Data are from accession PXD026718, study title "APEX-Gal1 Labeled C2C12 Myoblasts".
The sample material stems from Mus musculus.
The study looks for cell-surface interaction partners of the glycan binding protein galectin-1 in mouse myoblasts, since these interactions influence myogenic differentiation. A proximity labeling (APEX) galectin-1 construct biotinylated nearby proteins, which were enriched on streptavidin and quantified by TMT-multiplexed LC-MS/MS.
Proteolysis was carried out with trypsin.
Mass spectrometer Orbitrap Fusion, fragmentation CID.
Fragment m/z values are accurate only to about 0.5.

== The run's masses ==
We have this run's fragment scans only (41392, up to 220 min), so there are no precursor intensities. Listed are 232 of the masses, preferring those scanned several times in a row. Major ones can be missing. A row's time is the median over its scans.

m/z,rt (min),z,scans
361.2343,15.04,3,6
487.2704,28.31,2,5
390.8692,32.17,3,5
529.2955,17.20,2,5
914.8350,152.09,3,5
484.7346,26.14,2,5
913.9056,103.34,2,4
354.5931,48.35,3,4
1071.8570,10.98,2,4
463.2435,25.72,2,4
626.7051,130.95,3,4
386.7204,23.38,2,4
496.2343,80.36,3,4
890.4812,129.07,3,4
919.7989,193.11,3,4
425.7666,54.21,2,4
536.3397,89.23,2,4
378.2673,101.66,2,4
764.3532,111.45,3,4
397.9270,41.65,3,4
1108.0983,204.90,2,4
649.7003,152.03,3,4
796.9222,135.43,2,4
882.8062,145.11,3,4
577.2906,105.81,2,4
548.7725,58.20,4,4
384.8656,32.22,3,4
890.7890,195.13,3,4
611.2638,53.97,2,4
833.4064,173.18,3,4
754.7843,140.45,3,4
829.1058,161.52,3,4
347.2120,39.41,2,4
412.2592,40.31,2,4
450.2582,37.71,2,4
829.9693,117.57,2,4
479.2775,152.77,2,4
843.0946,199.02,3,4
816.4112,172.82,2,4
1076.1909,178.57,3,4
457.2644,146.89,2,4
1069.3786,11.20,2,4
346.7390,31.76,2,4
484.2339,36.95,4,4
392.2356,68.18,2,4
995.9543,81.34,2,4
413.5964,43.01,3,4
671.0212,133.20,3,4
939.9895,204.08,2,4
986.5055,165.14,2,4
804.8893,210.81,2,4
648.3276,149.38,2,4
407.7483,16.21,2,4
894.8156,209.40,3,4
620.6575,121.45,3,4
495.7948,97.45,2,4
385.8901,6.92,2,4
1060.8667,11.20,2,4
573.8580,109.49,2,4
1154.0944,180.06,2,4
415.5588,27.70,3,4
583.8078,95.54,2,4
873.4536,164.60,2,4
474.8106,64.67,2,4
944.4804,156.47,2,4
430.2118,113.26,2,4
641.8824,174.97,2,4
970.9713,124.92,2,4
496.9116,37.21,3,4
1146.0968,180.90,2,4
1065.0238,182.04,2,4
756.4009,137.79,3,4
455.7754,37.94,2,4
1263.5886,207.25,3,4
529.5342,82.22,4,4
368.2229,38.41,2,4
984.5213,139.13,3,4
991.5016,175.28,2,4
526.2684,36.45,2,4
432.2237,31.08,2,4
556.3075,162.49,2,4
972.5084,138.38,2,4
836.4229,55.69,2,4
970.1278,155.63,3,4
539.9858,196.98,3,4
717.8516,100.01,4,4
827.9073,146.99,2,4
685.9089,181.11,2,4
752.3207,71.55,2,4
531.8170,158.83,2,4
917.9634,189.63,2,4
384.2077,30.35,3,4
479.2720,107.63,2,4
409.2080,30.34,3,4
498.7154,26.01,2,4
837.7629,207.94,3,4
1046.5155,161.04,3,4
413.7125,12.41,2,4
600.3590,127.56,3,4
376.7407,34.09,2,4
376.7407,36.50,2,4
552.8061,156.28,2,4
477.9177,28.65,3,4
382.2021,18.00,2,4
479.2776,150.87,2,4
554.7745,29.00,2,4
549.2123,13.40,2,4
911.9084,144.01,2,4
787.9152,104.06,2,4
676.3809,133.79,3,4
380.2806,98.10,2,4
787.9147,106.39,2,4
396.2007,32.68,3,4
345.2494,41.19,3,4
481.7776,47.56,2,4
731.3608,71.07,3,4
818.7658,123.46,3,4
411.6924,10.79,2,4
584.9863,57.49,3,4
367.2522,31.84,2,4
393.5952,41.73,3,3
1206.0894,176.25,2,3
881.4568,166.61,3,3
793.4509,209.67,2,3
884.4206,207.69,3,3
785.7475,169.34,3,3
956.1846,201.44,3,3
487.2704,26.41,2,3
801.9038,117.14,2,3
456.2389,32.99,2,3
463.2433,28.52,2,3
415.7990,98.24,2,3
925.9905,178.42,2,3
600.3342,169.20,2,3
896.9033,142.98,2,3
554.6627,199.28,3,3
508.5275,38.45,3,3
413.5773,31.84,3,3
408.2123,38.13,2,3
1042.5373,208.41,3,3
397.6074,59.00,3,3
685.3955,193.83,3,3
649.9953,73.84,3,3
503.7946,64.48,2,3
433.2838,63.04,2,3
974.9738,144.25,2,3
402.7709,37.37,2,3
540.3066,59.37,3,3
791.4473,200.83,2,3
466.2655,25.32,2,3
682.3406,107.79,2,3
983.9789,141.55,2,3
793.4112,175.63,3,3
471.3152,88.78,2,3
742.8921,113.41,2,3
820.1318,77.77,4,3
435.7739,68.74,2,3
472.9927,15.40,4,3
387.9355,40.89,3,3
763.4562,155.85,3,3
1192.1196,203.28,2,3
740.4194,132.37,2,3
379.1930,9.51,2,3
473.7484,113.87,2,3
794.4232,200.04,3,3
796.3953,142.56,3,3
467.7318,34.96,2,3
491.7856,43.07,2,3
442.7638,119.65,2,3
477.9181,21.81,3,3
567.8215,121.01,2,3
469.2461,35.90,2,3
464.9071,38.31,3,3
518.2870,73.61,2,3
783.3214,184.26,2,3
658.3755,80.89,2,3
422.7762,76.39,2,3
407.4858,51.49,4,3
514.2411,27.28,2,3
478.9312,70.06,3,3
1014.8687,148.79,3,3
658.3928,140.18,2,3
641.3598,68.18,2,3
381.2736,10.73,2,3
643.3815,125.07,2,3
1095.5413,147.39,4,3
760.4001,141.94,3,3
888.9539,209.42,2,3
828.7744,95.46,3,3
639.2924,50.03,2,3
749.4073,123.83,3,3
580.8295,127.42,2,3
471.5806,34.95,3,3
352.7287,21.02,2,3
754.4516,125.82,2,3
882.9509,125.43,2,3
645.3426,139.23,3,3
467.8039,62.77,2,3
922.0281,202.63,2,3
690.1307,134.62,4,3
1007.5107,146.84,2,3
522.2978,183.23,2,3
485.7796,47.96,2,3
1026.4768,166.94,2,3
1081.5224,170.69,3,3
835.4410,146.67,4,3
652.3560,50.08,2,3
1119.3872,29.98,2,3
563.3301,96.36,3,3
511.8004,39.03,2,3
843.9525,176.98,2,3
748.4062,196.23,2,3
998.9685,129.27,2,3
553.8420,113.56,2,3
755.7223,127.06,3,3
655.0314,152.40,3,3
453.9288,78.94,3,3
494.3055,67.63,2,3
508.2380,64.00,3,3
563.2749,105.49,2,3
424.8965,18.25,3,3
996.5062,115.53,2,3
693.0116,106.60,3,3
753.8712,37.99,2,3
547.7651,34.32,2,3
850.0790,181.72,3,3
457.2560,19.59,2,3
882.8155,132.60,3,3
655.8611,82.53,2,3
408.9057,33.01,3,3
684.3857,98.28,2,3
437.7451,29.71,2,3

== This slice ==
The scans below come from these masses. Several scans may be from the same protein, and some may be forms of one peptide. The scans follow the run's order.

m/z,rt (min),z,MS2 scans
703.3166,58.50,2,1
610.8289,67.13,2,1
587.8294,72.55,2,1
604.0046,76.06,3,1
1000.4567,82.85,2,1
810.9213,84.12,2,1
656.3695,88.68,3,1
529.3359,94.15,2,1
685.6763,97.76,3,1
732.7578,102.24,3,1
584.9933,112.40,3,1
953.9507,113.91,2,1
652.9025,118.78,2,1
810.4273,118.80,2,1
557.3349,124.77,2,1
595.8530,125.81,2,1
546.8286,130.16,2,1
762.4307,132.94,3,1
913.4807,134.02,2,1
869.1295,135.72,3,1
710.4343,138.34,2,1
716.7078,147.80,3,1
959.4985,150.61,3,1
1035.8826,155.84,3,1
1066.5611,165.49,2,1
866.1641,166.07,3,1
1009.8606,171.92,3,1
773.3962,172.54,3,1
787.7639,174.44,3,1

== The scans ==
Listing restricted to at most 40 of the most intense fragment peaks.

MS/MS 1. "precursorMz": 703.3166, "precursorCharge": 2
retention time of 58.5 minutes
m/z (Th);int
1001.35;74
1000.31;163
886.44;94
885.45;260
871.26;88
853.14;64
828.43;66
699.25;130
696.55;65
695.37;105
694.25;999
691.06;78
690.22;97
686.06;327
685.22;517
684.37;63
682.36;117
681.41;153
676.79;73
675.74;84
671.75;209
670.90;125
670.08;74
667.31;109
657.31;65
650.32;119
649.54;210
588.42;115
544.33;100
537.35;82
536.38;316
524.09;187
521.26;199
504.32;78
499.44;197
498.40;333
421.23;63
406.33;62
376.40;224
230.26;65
Candidate sequences:
  YGNADGEYC(cam)K(tmt) [99%]
Protein: 72 kDa type IV collagenase (Mmp2, P33434)
Fragment ions: y1 +K(tmt) 376.40, y2 +C(cam) 536.38, y3 +Y 699.25, y4 +E 828.43, y5 +G 885.45, y6 +D 1000.31, b4 406.33, b5 +D 521.26, y3-H2O 681.41, b5-NH3 504.32, b7-NH3 690.22, b8-NH3 853.14, precursor-H2O(2+) 694.25, y2 13C 537.35, y5 13C 886.44, y6 13C 1001.35

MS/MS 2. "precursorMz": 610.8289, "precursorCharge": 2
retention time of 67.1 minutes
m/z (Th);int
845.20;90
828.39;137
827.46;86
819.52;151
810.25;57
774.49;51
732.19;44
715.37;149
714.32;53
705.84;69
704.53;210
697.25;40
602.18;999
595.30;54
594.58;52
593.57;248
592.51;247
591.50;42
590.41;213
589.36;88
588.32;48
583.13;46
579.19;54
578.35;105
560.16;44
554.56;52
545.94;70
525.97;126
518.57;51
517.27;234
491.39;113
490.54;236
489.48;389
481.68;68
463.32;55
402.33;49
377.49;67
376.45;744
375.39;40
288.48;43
Candidate sequences:
  LGAC(cam)NDTLK(tmt) [98%]
Protein: Antithrombin-III (Serpinc1, P32261)
Fragment ions: y1 +K(tmt) 376.45, y2 +L 489.48, y3 +T 590.41, y5 +ND 819.52, y7(2+) +AC(cam) 525.97, y8(2+) +G 554.56, b4 402.33, b7 +NDT 732.19, b7-H2O 714.32, b7-NH3 715.37, b8-H2O 827.46, b8-NH3 828.39, precursor-H2O(2+) 602.18, y1 13C 377.49, y3 13C 591.50

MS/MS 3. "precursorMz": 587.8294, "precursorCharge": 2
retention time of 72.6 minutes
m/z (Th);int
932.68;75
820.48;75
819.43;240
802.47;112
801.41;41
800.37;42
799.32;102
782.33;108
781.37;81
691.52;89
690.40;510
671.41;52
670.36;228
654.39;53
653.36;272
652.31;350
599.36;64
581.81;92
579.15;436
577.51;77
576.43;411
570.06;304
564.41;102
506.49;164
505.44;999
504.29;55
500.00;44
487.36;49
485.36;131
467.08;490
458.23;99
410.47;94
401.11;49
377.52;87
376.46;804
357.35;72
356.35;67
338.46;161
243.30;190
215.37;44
Candidate sequences:
  ELLENAEK(tmt) [99%]
Protein: Glypican-4 (Gpc4, P51655) (or a close relative)
Fragment ions: y1 +K(tmt) 376.46, y2 +E 505.44, y3 +A 576.43, y4 +N 690.40, y5 +E 819.43, y5(2+) 410.47, y6 +L 932.68, y6(2+) 467.08, b2 +EL 243.30, b3 +L 356.35, b4 +E 485.36, b5 +N 599.36, b6 +A 670.36, b7 +E 799.32, y2-H2O 487.36, y5-NH3 802.47, b3-H2O 338.46, b6-H2O 652.31, b7-H2O 781.37, b7-NH3 782.33, a2 215.37, precursor-H2O(2+) 579.15, y1 13C 377.52, y2 13C 506.49, y3 13C 577.51, b6 13C 671.41, y4 13C 691.52, b7 13C 800.37, y5 13C 820.48

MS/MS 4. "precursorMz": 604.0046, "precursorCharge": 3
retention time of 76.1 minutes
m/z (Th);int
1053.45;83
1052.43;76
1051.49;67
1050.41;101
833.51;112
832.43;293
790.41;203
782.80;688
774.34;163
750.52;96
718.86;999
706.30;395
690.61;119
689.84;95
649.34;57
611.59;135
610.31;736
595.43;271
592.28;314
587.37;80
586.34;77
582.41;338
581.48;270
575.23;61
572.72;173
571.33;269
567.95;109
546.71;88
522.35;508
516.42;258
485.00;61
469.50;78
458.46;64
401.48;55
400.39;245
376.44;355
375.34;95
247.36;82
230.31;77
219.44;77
Candidate sequences:
  VFQGC(cam)GPPK(tmt)PLPAGR [99%]
Protein: Glypican-4 (Gpc4, P51655)
Fragment ions: y4 400.39, y9(2+) 581.48, y11(2+) +C(cam)G 689.84, y12(2+) +G 718.86, y13(2+) +Q 782.80, y13(3+) 522.35, y14(3+) +F 571.33, b2 +VF 247.36, b3 +Q 375.34, b5 +GC(cam) 592.28, b6 +G 649.34, b11(2+) 706.30, b13(2+) +PA 790.41, b5-NH3 575.23, y6 or y10(2+) 610.31, y4 13C 401.48

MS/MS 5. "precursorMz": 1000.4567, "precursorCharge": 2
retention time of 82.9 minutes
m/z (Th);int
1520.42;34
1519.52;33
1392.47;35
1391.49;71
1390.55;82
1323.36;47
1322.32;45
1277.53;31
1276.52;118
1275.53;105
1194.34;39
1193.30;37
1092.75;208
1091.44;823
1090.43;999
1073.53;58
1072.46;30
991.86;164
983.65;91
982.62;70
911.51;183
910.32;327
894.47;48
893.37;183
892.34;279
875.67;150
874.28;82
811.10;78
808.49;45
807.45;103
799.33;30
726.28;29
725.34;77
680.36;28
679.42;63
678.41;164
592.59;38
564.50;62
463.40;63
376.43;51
Candidate sequences:
  YSETEDGQPWENTSK(tmt) [99%]
Protein: Lymphocyte antigen 75 (Ly75, Q60767)
Fragment ions: y1 +K(tmt) 376.43, y2 +S 463.40, y3 +T 564.50, y4 +N 678.41, y5 +E 807.45, y7 +PW 1090.43, y9 +GQ 1275.53, y10 +D 1390.55, y12(2+) +TE 811.10, y13(2+) +E 875.67, b6 725.34, b8 +GQ 910.32, b10 +PW 1193.30, y7-H2O 1072.46, y7-NH3 1073.53, b8-H2O 892.34, b13-H2O 1519.52, b13-NH3 1520.42, y4 13C 679.42, b6 13C 726.28, y5 13C 808.49, b8 13C 911.51, y7 13C 1091.44, y10 13C 1391.49

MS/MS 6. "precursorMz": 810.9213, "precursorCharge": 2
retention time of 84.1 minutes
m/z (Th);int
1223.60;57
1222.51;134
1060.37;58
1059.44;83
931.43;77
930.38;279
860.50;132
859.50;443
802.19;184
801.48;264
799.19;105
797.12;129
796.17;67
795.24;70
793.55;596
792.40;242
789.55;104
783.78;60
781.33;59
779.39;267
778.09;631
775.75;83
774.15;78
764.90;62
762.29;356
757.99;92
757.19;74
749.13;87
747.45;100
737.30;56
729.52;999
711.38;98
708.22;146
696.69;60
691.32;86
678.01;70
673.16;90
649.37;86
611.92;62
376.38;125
Candidate sequences:
  IDAVYEAPQEEK(tmt) [99%]
Protein: 72 kDa type IV collagenase (Mmp2, P33434)
Fragment ions: y1 +K(tmt) 376.38, y5 859.50, y6 +A 930.38, y7 +E 1059.44, y8 +Y 1222.51, y8(2+) 611.92, y10(2+) +AV 696.69, b6 691.32, b6-H2O 673.16, y4 or b7 762.29, precursor-H2O(2+) 802.19, y5 13C 860.50, y6 13C 931.43, y7 13C 1060.37, y8 13C 1223.60

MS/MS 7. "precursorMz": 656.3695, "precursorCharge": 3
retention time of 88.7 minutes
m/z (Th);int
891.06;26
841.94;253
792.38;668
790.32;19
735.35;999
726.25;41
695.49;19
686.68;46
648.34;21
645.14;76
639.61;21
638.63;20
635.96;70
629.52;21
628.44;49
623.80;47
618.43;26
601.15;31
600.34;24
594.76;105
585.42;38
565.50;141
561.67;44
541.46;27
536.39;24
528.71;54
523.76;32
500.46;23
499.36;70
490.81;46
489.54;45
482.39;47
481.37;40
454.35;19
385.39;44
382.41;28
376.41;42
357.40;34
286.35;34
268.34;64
Candidate sequences:
  VSVVNPTAQC(cam)THALLK(tmt) [99%]
Protein: Glypican-4 (Gpc4, P51655)
Fragment ions: y1 +K(tmt) 376.41, y2 +L 489.54, y7(2+) 536.39, y9(2+) +AQ 635.96, y10(2+) +T 686.68, y11(2+) +P 735.35, y12(2+) +N 792.38, y13(2+) +V 841.94, y14(2+) +V 891.06, y14(3+) 594.76, b3 +VSV 286.35, b4 +V 385.39, b5 +N 499.36, b3-H2O 268.34, b5-H2O 481.37, b5-NH3 482.39, a4 357.40, b5 13C 500.46

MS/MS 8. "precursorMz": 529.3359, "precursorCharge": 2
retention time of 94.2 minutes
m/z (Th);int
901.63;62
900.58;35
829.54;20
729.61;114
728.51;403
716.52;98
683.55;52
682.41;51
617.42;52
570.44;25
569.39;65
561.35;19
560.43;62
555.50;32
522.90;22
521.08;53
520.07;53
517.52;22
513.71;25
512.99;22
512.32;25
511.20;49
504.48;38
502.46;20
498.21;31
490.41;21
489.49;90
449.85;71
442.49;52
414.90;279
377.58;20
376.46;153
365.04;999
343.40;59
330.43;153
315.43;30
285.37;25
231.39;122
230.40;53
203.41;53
Candidate sequences:
  MVVPAALK(tmt) [98%]
Protein: Large ribosomal subunit protein uL13 (Rpl13a, P19253)
Fragment ions: y1 +K(tmt) 376.46, y2 +L 489.49, y3 +A 560.43, y5 +PA 728.51, y5(2+) 365.04, b2 +MV 231.39, b3 +V 330.43, b5 +PA 498.21, b6 +A 569.39, b7 +L 682.41, y1 13C 377.58, y2 13C 490.41, y3 13C 561.35, b6 13C 570.44, y5 13C 729.61

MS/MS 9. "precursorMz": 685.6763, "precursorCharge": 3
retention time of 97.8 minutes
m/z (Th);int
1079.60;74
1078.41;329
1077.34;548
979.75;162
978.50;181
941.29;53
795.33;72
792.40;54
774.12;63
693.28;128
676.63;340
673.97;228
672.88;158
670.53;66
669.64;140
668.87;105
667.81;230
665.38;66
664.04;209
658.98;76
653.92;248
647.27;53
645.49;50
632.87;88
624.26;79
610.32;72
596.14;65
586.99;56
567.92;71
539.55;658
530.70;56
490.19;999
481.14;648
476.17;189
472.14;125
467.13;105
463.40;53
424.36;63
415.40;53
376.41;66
Candidate sequences:
  K(tmt)FWSSLPSTVC(cam)NDER [45%]
  none of these [55%]
Protein: Glypican-4 (Gpc4, P51655), if the peptide is right
Fragment ions: y5 693.28, y6 +V 792.40, y9 +PST 1077.34, y9(2+) 539.55, b6 978.50, b10-H2O(2+) 672.88, y9 13C 1078.41

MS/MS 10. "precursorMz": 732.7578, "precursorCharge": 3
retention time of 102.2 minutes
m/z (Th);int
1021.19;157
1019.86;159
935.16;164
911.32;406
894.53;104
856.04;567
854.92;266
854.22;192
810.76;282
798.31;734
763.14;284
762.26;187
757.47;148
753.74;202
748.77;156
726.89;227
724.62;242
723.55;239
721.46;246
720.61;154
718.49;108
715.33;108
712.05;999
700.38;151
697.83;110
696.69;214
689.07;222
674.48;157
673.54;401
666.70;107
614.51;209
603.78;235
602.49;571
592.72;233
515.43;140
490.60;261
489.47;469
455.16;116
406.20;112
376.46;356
Relative to scan 7, this peptide measures about 229.16 Da heavier. Shared peaks include scan 7's y1 and y2. Moved by the same mass: that scan's b3 to 515.43, b4 to 614.51.
Candidate sequences:
  (tmt)-VSVVNPTAQC(cam)THALLK(tmt) [99%]
Protein: Glypican-4 (Gpc4, P51655)
Fragment ions: y1 +K(tmt) 376.46, y2 +L 489.47, y3 +L 602.49, y4 +A 673.54, y5 +H 810.76, b3 +(tmt)-VSV 515.43, b4 +V 614.51, b13(2+) 798.31, b15(2+) +LL 911.32, precursor-H2O(3+) 726.89, y4 13C 674.48

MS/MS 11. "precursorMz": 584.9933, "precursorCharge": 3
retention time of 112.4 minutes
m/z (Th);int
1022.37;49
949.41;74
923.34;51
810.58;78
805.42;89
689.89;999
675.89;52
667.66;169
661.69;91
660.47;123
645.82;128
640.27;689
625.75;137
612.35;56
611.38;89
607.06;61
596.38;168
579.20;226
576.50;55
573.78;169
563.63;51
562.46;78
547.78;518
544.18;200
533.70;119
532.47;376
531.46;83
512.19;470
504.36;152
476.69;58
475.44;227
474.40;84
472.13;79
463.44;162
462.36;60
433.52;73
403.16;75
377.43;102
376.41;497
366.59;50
Candidate sequences:
  (tmt)-GEYSWAVAQGVK(tmt) [99%]
Protein: Lymphocyte antigen 75 (Ly75, Q60767)
Fragment ions: y1 +K(tmt) 376.41, y2 +V 475.44, y3 +G 532.47, y4 +Q 660.47, b6(2+) 462.36, b7(2+) +V 512.19, b8(2+) +A 547.78, b9(2+) +Q 611.38, b10(2+) +G 640.27, y1 13C 377.43

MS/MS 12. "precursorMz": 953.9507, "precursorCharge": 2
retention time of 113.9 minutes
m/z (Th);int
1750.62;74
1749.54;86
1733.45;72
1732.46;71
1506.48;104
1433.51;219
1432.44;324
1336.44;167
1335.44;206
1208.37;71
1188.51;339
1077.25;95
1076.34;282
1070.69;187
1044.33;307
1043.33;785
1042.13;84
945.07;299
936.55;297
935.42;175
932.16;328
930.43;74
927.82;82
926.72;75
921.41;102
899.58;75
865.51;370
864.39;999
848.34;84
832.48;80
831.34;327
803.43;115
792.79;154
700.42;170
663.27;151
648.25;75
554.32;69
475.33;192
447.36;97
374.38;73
Candidate sequences:
  (tmt)-GSTPQMPDWYNPER [99%]
Protein: Lymphocyte antigen 75 (Ly75, Q60767)
Fragment ions: y6 864.39, y8 +PD 1076.34, y10 +QM 1335.44, y11 +P 1432.44, b2 +(tmt)-GS 374.38, b3 +T 475.33, b5 +PQ 700.42, b6 +M 831.34, b8 +PD 1043.33, b11 +WYN 1506.48, b13 +PE 1732.46, b4-H2O 554.32, a3 447.36, a6 803.43, precursor-H2O(2+) 945.07, b6 13C 832.48, y6 13C 865.51, b8 13C 1044.33, y8 13C 1077.25, y10 13C 1336.44, y11 13C 1433.51, b13 13C 1733.45

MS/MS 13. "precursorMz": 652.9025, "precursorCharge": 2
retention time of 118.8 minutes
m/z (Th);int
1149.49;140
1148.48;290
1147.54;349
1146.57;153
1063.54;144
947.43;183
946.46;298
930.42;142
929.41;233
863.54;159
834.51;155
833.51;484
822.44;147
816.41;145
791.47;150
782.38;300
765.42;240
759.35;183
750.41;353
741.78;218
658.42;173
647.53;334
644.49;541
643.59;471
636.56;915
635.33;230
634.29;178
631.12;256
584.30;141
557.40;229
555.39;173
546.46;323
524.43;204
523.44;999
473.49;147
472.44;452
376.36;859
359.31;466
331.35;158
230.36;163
Candidate sequences:
  (tmt)-EIWTGLK(tmt) [99%]
Protein: Lymphocyte antigen 75 (Ly75, Q60767) (or a close relative)
Fragment ions: y1 +K(tmt) 376.36, y3 +GL 546.46, y4 +T 647.53, y5 +W 833.51, y6 +I 946.46, b1 +(tmt)-E 359.31, b2 +I 472.44, b3 +W 658.42, b4 +T 759.35, b5 +G 816.41, b6 +L 929.41, a1 331.35, precursor-H2O(2+) 643.59, b2 13C 473.49, y5 13C 834.51, b6 13C 930.42, y6 13C 947.43

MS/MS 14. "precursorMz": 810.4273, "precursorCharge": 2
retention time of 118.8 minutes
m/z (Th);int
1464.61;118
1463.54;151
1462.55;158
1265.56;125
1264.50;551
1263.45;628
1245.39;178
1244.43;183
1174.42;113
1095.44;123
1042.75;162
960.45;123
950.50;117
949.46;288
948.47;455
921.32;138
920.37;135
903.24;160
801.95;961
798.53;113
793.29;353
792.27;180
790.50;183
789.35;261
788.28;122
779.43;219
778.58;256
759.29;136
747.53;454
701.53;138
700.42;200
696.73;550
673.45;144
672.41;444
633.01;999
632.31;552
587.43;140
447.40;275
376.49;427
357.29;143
Candidate sequences:
  DIQPAFSADDIAK(tmt) [99%]
Protein: DNA replication licensing factor MCM3 (Mcm3, P25206)
Fragment ions: y1 +K(tmt) 376.49, y2 +A 447.40, y7 948.47, y8 +F 1095.44, y10 +PA 1263.45, y10(2+) 632.31, y11(2+) +Q 696.73, b3 +DIQ 357.29, b6 +PAF 672.41, b7 +S 759.29, b12 1244.43, b6 13C 673.45, y7 13C 949.46, b12 13C 1245.39, y10 13C 1264.50

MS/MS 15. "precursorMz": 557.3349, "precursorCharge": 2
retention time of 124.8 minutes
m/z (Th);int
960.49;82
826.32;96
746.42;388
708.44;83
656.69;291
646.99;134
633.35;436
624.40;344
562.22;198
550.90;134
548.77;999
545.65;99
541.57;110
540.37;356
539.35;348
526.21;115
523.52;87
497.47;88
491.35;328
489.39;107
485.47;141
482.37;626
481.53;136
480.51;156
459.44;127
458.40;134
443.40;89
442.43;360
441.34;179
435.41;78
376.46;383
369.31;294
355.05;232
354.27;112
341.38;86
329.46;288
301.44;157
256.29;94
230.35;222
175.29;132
Candidate sequences:
  (tmt)-VLDVPWR [80%]
  none of these [20%]
Protein: Lymphocyte antigen 75 (Ly75, Q60767), if the peptide is right
Fragment ions: y1 +R 175.29, y3 +PW 458.40, b1 +(tmt)-V 329.46, b2 +L 442.43, b4 +DV 656.69, y3-NH3 441.34, a1 301.44, precursor-H2O(2+) 548.77, b2 13C 443.40

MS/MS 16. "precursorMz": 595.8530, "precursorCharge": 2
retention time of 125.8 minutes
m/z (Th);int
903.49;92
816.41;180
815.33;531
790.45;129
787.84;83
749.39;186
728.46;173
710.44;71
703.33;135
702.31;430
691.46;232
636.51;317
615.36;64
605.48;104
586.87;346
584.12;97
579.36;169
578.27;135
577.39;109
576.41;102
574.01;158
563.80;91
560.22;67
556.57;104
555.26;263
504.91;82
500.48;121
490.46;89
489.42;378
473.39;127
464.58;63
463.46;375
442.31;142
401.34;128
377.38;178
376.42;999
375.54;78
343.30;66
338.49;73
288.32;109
Candidate sequences:
  TWLVDLSK(tmt) [99%]
Protein: Lymphocyte antigen 75 (Ly75, Q60767)
Fragment ions: y1 +K(tmt) 376.42, y2 +S 463.46, y3 +L 576.41, y4 +D 691.46, y5 +V 790.45, y6 +L 903.49, b2 +TW 288.32, b3 +L 401.34, b4 +V 500.48, b5 +D 615.36, b6 +L 728.46, b7 +S 815.33, b6-H2O 710.44, precursor-H2O(2+) 586.87, y1 13C 377.38, y2 13C 464.58, b7 13C 816.41

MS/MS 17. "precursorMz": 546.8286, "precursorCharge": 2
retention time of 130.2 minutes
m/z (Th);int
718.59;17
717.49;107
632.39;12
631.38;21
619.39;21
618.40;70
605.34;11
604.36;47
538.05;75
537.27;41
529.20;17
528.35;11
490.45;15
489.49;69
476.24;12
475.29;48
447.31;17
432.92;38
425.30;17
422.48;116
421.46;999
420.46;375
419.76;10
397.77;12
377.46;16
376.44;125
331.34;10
Candidate sequences:
  DLFVELK(tmt) [98%]
Protein: Glypican-4 (Gpc4, P51655)
Fragment ions: y1 +K(tmt) 376.44, y2 +L 489.49, y3 +E 618.40, y5(2+) +FV 432.92, b4 475.29, b5 +E 604.36, b6 or y4 717.49, precursor-H2O(2+) 538.05, y1 13C 377.46, b4 13C 476.24, y2 13C 490.45, b5 13C 605.34, y3 13C 619.39

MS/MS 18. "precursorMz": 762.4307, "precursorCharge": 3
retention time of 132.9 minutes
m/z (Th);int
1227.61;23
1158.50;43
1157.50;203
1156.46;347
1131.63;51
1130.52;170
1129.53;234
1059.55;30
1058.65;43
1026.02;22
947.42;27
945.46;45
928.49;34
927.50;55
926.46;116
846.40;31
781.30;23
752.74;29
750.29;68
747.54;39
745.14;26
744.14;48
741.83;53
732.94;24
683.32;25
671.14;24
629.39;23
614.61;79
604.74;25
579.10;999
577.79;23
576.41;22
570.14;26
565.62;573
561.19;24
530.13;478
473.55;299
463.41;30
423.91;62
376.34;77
Candidate sequences:
  (tmt)-GENGPGGFIVLK(tmt)SANNPR [90%]
Protein: StAR-related lipid transfer protein 3 (Stard3, Q61542)
Fragment ions: y9 1227.61, y9(2+) 614.61, y10(2+) +I 671.14, b8 945.46, b8(2+) 473.55, b9 +I 1058.65, b10(2+) +V 579.10, y16-H2O(2+) 926.46, b7-NH3 781.30, a10 1129.53, b3 or b9(2+) 530.13, b9 13C 1059.55

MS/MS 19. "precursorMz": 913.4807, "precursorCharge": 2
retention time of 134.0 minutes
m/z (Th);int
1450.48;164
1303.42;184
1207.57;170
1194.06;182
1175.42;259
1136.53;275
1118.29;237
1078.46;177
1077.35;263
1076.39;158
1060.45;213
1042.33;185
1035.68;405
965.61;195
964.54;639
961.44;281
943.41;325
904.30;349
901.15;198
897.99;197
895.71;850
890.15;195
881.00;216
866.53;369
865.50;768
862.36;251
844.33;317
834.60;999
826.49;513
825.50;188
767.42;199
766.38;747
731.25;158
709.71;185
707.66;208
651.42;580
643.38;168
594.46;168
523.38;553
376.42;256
Candidate sequences:
  SAPDFTATAVVDGAFK(tmt) [99%]
Protein: Peroxiredoxin-2 (Prdx2, Q61171)
Fragment ions: y1 +K(tmt) 376.42, y2 +F 523.38, y3 +A 594.46, y4 +G 651.42, y5 +D 766.38, y6 +V 865.50, y7 +V 964.54, y8 +A 1035.68, y9 +T 1136.53, y10 +A 1207.57, y14(2+) 834.60, b9 862.36, b10 +V 961.44, b11 +V 1060.45, b12 +D 1175.42, y14-H2O(2+) 825.50, b9-H2O 844.33, b10-H2O 943.41, precursor-H2O(2+) 904.30, y5 13C 767.42, y6 13C 866.53, y7 13C 965.61

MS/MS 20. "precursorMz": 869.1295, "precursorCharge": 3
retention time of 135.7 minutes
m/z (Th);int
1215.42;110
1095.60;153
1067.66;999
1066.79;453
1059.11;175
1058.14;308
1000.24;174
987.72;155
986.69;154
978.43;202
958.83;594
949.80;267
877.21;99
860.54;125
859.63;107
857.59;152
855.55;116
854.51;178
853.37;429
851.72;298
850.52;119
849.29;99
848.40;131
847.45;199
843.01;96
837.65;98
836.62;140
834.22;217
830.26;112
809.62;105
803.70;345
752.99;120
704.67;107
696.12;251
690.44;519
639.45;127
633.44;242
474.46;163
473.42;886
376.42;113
Candidate sequences:
  TDK(tmt)ELAVQYLNTFYGC(cam)PK(tmt) [99%]
Protein: 72 kDa type IV collagenase (Mmp2, P33434)
Fragment ions: y1 +K(tmt) 376.42, y2 +P 473.42, y3 +C(cam) 633.44, y4 +G 690.44, y5 +Y 853.37, b7 986.69, b9(2+) +QY 639.45, b10(2+) +L 696.12, b11(2+) +N 752.99, b12(2+) +T 803.70, b13(2+) +F 877.21, b14(2+) +Y 958.83, b16(2+) +GC(cam) 1066.79, b14-H2O(2+) 949.80, b16-H2O(2+) 1058.14, y2 13C 474.46, y5 13C 854.51

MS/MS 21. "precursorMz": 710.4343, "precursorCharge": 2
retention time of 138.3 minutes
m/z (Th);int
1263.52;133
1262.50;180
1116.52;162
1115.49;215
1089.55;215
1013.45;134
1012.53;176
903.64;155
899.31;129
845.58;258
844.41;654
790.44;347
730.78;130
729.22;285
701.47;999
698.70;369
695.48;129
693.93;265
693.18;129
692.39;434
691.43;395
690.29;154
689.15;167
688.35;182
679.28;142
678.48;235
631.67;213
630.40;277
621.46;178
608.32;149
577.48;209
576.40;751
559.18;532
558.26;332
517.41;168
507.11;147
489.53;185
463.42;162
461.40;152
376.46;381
Relative to scan 16, the neutral mass is about 229.16 Da heavier. Shared peaks include scan 16's y1, y2, y3, y4, y5 and y6. Moved by the same mass: scan 16's b2 to 517.41, b3 to 630.40, b5 to 844.41.
Candidate sequences:
  (tmt)-TWLVDLSK(tmt) [99%]
Protein: Lymphocyte antigen 75 (Ly75, Q60767)
Fragment ions: y1 +K(tmt) 376.46, y2 +S 463.42, y3 +L 576.40, y4 +D 691.43, y5 +V 790.44, y6 +L 903.64, y7 +W 1089.55, b2 +(tmt)-TW 517.41, b3 +L 630.40, b5 +VD 844.41, precursor-H2O(2+) 701.47, y3 13C 577.48, b5 13C 845.58

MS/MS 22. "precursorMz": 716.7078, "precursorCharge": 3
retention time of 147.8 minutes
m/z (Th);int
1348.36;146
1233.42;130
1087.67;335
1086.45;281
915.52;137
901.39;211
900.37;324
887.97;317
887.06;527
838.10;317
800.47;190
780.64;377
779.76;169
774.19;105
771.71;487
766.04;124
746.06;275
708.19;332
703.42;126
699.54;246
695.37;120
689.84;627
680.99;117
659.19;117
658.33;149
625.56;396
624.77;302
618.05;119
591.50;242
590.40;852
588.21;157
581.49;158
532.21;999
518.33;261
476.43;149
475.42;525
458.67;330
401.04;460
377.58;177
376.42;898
Candidate sequences:
  LEGPFNIESVM(ox)DPIDVK(tmt) [99%]
Protein: Glypican-4 (Gpc4, P51655) (or a close relative)
Fragment ions: y1 +K(tmt) 376.42, y2 +V 475.42, y3 +D 590.40, y4 +I 703.42, y5 +P 800.47, y5(2+) 401.04, y6 +D 915.52, y8(2+) +VM(ox) 581.49, y9(2+) +S 624.77, y10(2+) +E 689.84, y11(2+) +I 746.06, b6 658.33, b8 +IE 900.37, b10 +SV 1086.45, b11 +M(ox) 1233.42, b14(2+) +DPI 779.76, b16(2+) +DV 887.06, y1 13C 377.58, y2 13C 476.43, y3 13C 591.50, b8 13C 901.39

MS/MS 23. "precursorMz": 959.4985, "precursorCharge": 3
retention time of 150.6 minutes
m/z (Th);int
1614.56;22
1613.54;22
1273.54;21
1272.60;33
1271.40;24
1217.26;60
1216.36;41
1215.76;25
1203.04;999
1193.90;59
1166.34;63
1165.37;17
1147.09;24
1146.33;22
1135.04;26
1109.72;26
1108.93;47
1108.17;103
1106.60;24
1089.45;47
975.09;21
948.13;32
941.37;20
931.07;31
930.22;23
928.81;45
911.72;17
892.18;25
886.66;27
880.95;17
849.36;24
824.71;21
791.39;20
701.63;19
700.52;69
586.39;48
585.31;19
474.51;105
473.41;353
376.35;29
Candidate sequences:
  EITQIQDTNDINDITYADLNLPK(tmt) [90%]
Protein: Tyrosine-protein phosphatase non-receptor type substrate 1 (Ptpns1, Q2M4I8)
Fragment ions: y1 +K(tmt) 376.35, y2 +P 473.41, y3 +L 586.39, y4 +N 700.52, y6 +DL 928.81, b5 585.31, b20(2+) 1146.33, y19(2+) or b21(2+) 1203.04, y2 13C 474.51, y4 13C 701.63

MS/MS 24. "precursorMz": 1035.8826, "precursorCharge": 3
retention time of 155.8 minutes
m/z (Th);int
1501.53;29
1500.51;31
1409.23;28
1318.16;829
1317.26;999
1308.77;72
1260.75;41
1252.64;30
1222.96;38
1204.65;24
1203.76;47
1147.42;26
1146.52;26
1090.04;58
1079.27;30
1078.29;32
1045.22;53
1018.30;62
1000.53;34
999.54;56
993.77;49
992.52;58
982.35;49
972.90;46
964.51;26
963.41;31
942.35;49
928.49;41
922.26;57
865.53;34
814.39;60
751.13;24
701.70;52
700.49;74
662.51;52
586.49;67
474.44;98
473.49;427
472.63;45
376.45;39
Relative to scan 23, the neutral mass is about 229.15 Da heavier. Recurring here: that scan's y1, y2, y3, y4 and y6. Shifted by that mass, divided by the ion's charge: scan 23's b5 to 814.39, b20(2+) to 1260.75.
Candidate sequences:
  (tmt)-EITQIQDTNDINDITYADLNLPK(tmt) [99%]
Protein: Tyrosine-protein phosphatase non-receptor type substrate 1 (Ptpns1, Q2M4I8)
Fragment ions: y1 +K(tmt) 376.45, y2 +P 473.49, y3 +L 586.49, y4 +N 700.49, y6 +DL 928.49, y7 +A 999.54, b5 814.39, b11(2+) 751.13, b13(2+) +ND 865.53, b14(2+) +I 922.26, b20(2+) 1260.75, b21(2+) +L 1317.26, b16-H2O(2+) 1045.22, y2 13C 474.44, y7 13C 1000.53

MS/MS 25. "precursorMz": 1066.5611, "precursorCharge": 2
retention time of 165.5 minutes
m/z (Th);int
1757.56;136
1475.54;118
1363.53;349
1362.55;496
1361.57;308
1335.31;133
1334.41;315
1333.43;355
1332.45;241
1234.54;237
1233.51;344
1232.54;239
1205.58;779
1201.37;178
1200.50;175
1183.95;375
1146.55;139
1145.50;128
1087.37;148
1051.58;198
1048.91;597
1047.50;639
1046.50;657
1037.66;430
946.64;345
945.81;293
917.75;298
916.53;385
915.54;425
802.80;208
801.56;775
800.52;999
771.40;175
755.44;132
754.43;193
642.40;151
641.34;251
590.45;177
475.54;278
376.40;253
Compared with scan 22, the neutral mass is about 15.99 Da lighter. Shared peaks include that scan's y1, y2, y3, y5 and y6.
Candidate sequences:
  LEGPFNIESVMDPIDVK(tmt) [99%]
Protein: Glypican-4 (Gpc4, P51655) (or a close relative)
Fragment ions: y1 +K(tmt) 376.40, y2 +V 475.54, y3 +D 590.45, y5 +PI 800.52, y6 +D 915.54, y7 +M 1046.50, y8 +V 1145.50, y9 +S 1232.54, y10 +E 1361.57, y15(2+) 945.81, b7 771.40, b12 1332.45, b6-NH3 641.34, b7-NH3 754.43, b11-NH3 1200.50

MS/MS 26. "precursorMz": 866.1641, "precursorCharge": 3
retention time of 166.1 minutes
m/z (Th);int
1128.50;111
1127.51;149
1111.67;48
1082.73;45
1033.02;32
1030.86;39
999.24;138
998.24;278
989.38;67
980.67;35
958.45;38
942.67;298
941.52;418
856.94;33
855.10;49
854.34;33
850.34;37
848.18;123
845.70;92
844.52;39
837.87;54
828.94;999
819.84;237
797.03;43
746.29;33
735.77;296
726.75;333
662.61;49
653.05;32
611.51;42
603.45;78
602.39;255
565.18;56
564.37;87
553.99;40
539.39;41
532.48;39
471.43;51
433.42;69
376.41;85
Candidate sequences:
  DK(tmt)PTGPLLVATFWPELPEK(tmt) [90%]
Protein: 72 kDa type IV collagenase (Mmp2, P33434)
Fragment ions: y1 +K(tmt) 376.41, y3 +PE 602.39, y5 +EL 844.52, y6 +P 941.52, y6(2+) 471.43, y7 +W 1127.51, y7(2+) 564.37, b10(2+) 611.51, b12(2+) +TF 735.77, b13(2+) +W 828.94, b16(2+) +PEL 998.24, b12-H2O(2+) 726.75, b13-H2O(2+) or b13-NH3(2+) 819.84, y3 13C 603.45, y6 13C 942.67, y7 13C 1128.50

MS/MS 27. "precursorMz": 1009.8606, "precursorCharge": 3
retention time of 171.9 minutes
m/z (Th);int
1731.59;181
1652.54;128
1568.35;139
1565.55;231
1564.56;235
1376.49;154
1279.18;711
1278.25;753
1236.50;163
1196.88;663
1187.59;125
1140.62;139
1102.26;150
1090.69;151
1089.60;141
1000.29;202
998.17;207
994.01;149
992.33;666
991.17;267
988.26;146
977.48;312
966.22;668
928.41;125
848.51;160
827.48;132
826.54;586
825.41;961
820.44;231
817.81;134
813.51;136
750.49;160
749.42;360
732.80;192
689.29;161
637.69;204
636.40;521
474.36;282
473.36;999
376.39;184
Candidate sequences:
  (tmt)-AFDYVPWQSLQSPGDC(cam)VVLYPK(tmt) [90%]
Protein: Lymphocyte antigen 75 (Ly75, Q60767)
Fragment ions: y1 +K(tmt) 376.39, y2 +P 473.36, y3 +Y 636.40, y4 +L 749.42, y5 +V 848.51, y11(2+) 732.80, y17(2+) 1102.26, b5 825.41, b8 +PWQ 1236.50, b19(2+) 1196.88, b20(2+) +Y 1278.25, y7-H2O 1089.60, b19-H2O(2+) 1187.59, b17(2+) or y7-NH3 1090.69, y2 13C 474.36, y4 13C 750.49

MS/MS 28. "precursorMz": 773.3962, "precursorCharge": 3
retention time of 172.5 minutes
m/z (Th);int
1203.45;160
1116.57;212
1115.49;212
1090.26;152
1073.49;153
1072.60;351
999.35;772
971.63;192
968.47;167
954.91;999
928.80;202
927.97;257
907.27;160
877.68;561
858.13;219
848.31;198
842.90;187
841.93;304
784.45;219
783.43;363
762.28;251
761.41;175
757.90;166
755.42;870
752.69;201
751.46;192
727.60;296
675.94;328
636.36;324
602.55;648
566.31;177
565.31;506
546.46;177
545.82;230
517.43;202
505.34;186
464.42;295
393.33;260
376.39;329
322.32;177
Candidate sequences:
  (tmt)-GYDPSVNAGIFNAFATAAFR [99%]
Protein: Peroxidasin homolog (Pxdn, Q3UQ28)
Fragment ions: y2 +FR 322.32, y3 +A 393.33, y4 +A 464.42, y6 +AT 636.36, y7 +F 783.43, y9 +NA 968.47, y10 +F 1115.49, b6 848.31, b8(2+) +NA 517.43, b9(2+) +G 545.82, b10(2+) +I 602.55, b11(2+) +F 675.94, b14(2+) +NAF 841.93, b16(2+) +AT 927.97, b18(2+) +AA 999.35, b19(2+) +F 1072.60, y5 or b3 565.31, y17(2+) or b15(2+) 877.68, y7 13C 784.45

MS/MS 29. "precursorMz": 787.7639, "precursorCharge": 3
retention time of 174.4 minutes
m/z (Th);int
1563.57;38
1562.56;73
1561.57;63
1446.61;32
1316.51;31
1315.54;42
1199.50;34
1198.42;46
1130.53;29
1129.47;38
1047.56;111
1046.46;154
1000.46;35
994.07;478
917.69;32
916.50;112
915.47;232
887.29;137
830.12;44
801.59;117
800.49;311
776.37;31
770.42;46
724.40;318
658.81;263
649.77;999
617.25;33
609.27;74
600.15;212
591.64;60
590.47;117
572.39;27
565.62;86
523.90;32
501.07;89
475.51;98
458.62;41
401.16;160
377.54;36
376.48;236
Compared with scan 25, this peptide measures about 229.16 Da heavier. The peaks in common include scan 25's y1, y2, y3, y5, y6 and y7. Shifted by that mass: that scan's b7 to 1000.46, b12 to 1561.57.
Candidate sequences:
  (tmt)-LEGPFNIESVMDPIDVK(tmt) [99%]
Protein: Glypican-4 (Gpc4, P51655) (or a close relative)
Fragment ions: y1 +K(tmt) 376.48, y2 +V 475.51, y3 +D 590.47, y5 +PI 800.49, y5(2+) 401.16, y6 +D 915.47, y7 +M 1046.46, y7(2+) 523.90, y9(2+) +SV 617.25, b6 887.29, b7 +I 1000.46, b8 +E 1129.47, b8(2+) 565.62, b10 +SV 1315.54, b10(2+) 658.81, b11 +M 1446.61, b12 +D 1561.57, b13(2+) +P 830.12, y3-H2O 572.39, b10-H2O(2+) 649.77, b7(2+) or a3 501.07, y1 13C 377.54, y3 13C 591.64, y5 13C 801.59, y6 13C 916.50, y7 13C 1047.56, b8 13C 1130.53, b10 13C 1316.51, b12 13C 1562.56

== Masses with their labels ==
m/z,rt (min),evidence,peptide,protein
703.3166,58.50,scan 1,YGNADGEYC(cam)K(tmt),Mmp2
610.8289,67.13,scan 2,LGAC(cam)NDTLK(tmt),Serpinc1
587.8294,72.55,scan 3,ELLENAEK(tmt),Gpc4 (or a close relative)
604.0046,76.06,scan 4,VFQGC(cam)GPPK(tmt)PLPAGR,Gpc4
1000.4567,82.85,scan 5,YSETEDGQPWENTSK(tmt),Ly75
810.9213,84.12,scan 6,IDAVYEAPQEEK(tmt),Mmp2
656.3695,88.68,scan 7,VSVVNPTAQC(cam)THALLK(tmt),Gpc4
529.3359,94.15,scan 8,MVVPAALK(tmt),Rpl13a
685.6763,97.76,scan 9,K(tmt)FWSSLPSTVC(cam)NDER (only a guess),"Gpc4, if the peptide is right"
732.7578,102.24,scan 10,(tmt)-VSVVNPTAQC(cam)THALLK(tmt),Gpc4
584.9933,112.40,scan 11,(tmt)-GEYSWAVAQGVK(tmt),Ly75
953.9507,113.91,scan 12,(tmt)-GSTPQMPDWYNPER,Ly75
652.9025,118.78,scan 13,(tmt)-EIWTGLK(tmt),Ly75 (or a close relative)
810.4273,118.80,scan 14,DIQPAFSADDIAK(tmt),Mcm3
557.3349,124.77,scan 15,(tmt)-VLDVPWR (uncertain),"Ly75, if the peptide is right"
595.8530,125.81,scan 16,TWLVDLSK(tmt),Ly75
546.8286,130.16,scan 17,DLFVELK(tmt),Gpc4
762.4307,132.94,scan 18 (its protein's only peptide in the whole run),(tmt)-GENGPGGFIVLK(tmt)SANNPR,Stard3 (rests on one peptide)
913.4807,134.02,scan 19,SAPDFTATAVVDGAFK(tmt),Prdx2
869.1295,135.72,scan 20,TDK(tmt)ELAVQYLNTFYGC(cam)PK(tmt),Mmp2
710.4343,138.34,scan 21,(tmt)-TWLVDLSK(tmt),Ly75
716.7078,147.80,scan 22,LEGPFNIESVM(ox)DPIDVK(tmt),Gpc4 (or a close relative)
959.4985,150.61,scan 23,EITQIQDTNDINDITYADLNLPK(tmt),Ptpns1
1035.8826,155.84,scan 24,(tmt)-EITQIQDTNDINDITYADLNLPK(tmt),Ptpns1
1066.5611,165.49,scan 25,LEGPFNIESVMDPIDVK(tmt),Gpc4 (or a close relative)
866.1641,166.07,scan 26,DK(tmt)PTGPLLVATFWPELPEK(tmt),Mmp2
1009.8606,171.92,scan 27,(tmt)-AFDYVPWQSLQSPGDC(cam)VVLYPK(tmt),Ly75
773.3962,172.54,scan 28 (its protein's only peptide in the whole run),(tmt)-GYDPSVNAGIFNAFATAAFR,Pxdn (rests on one peptide)
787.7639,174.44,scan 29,(tmt)-LEGPFNIESVMDPIDVK(tmt),Gpc4 (or a close relative)

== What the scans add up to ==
- Scans 1, 6, 20 and 26: 4 peptides of 72 kDa type IV collagenase (Mmp2, P33434). These scans cover residues 45-62, 225-234 and 503-533 of its 662 residues.
- Scans 3, 4, 7, 10, 17, 22, 25 and 29: 5 peptides of Glypican-4 (Gpc4, P51655). These scans cover residues 111-118, 141-147, 235-250, 302-318 and 337-351 of its 557 residues. 2 of the peptides could also come from a close relative. Scan 9 may belong here too.
- Scans 5, 11, 12, 13, 16, 21 and 27: 6 peptides of Lymphocyte antigen 75 (Ly75, Q60767). These scans cover residues 420-426, 567-578, 795-808, 912-919, 1093-1107 and 1474-1495 of its 1723 residues. 1 of the peptides could also come from a close relative. Scan 15 may belong here too.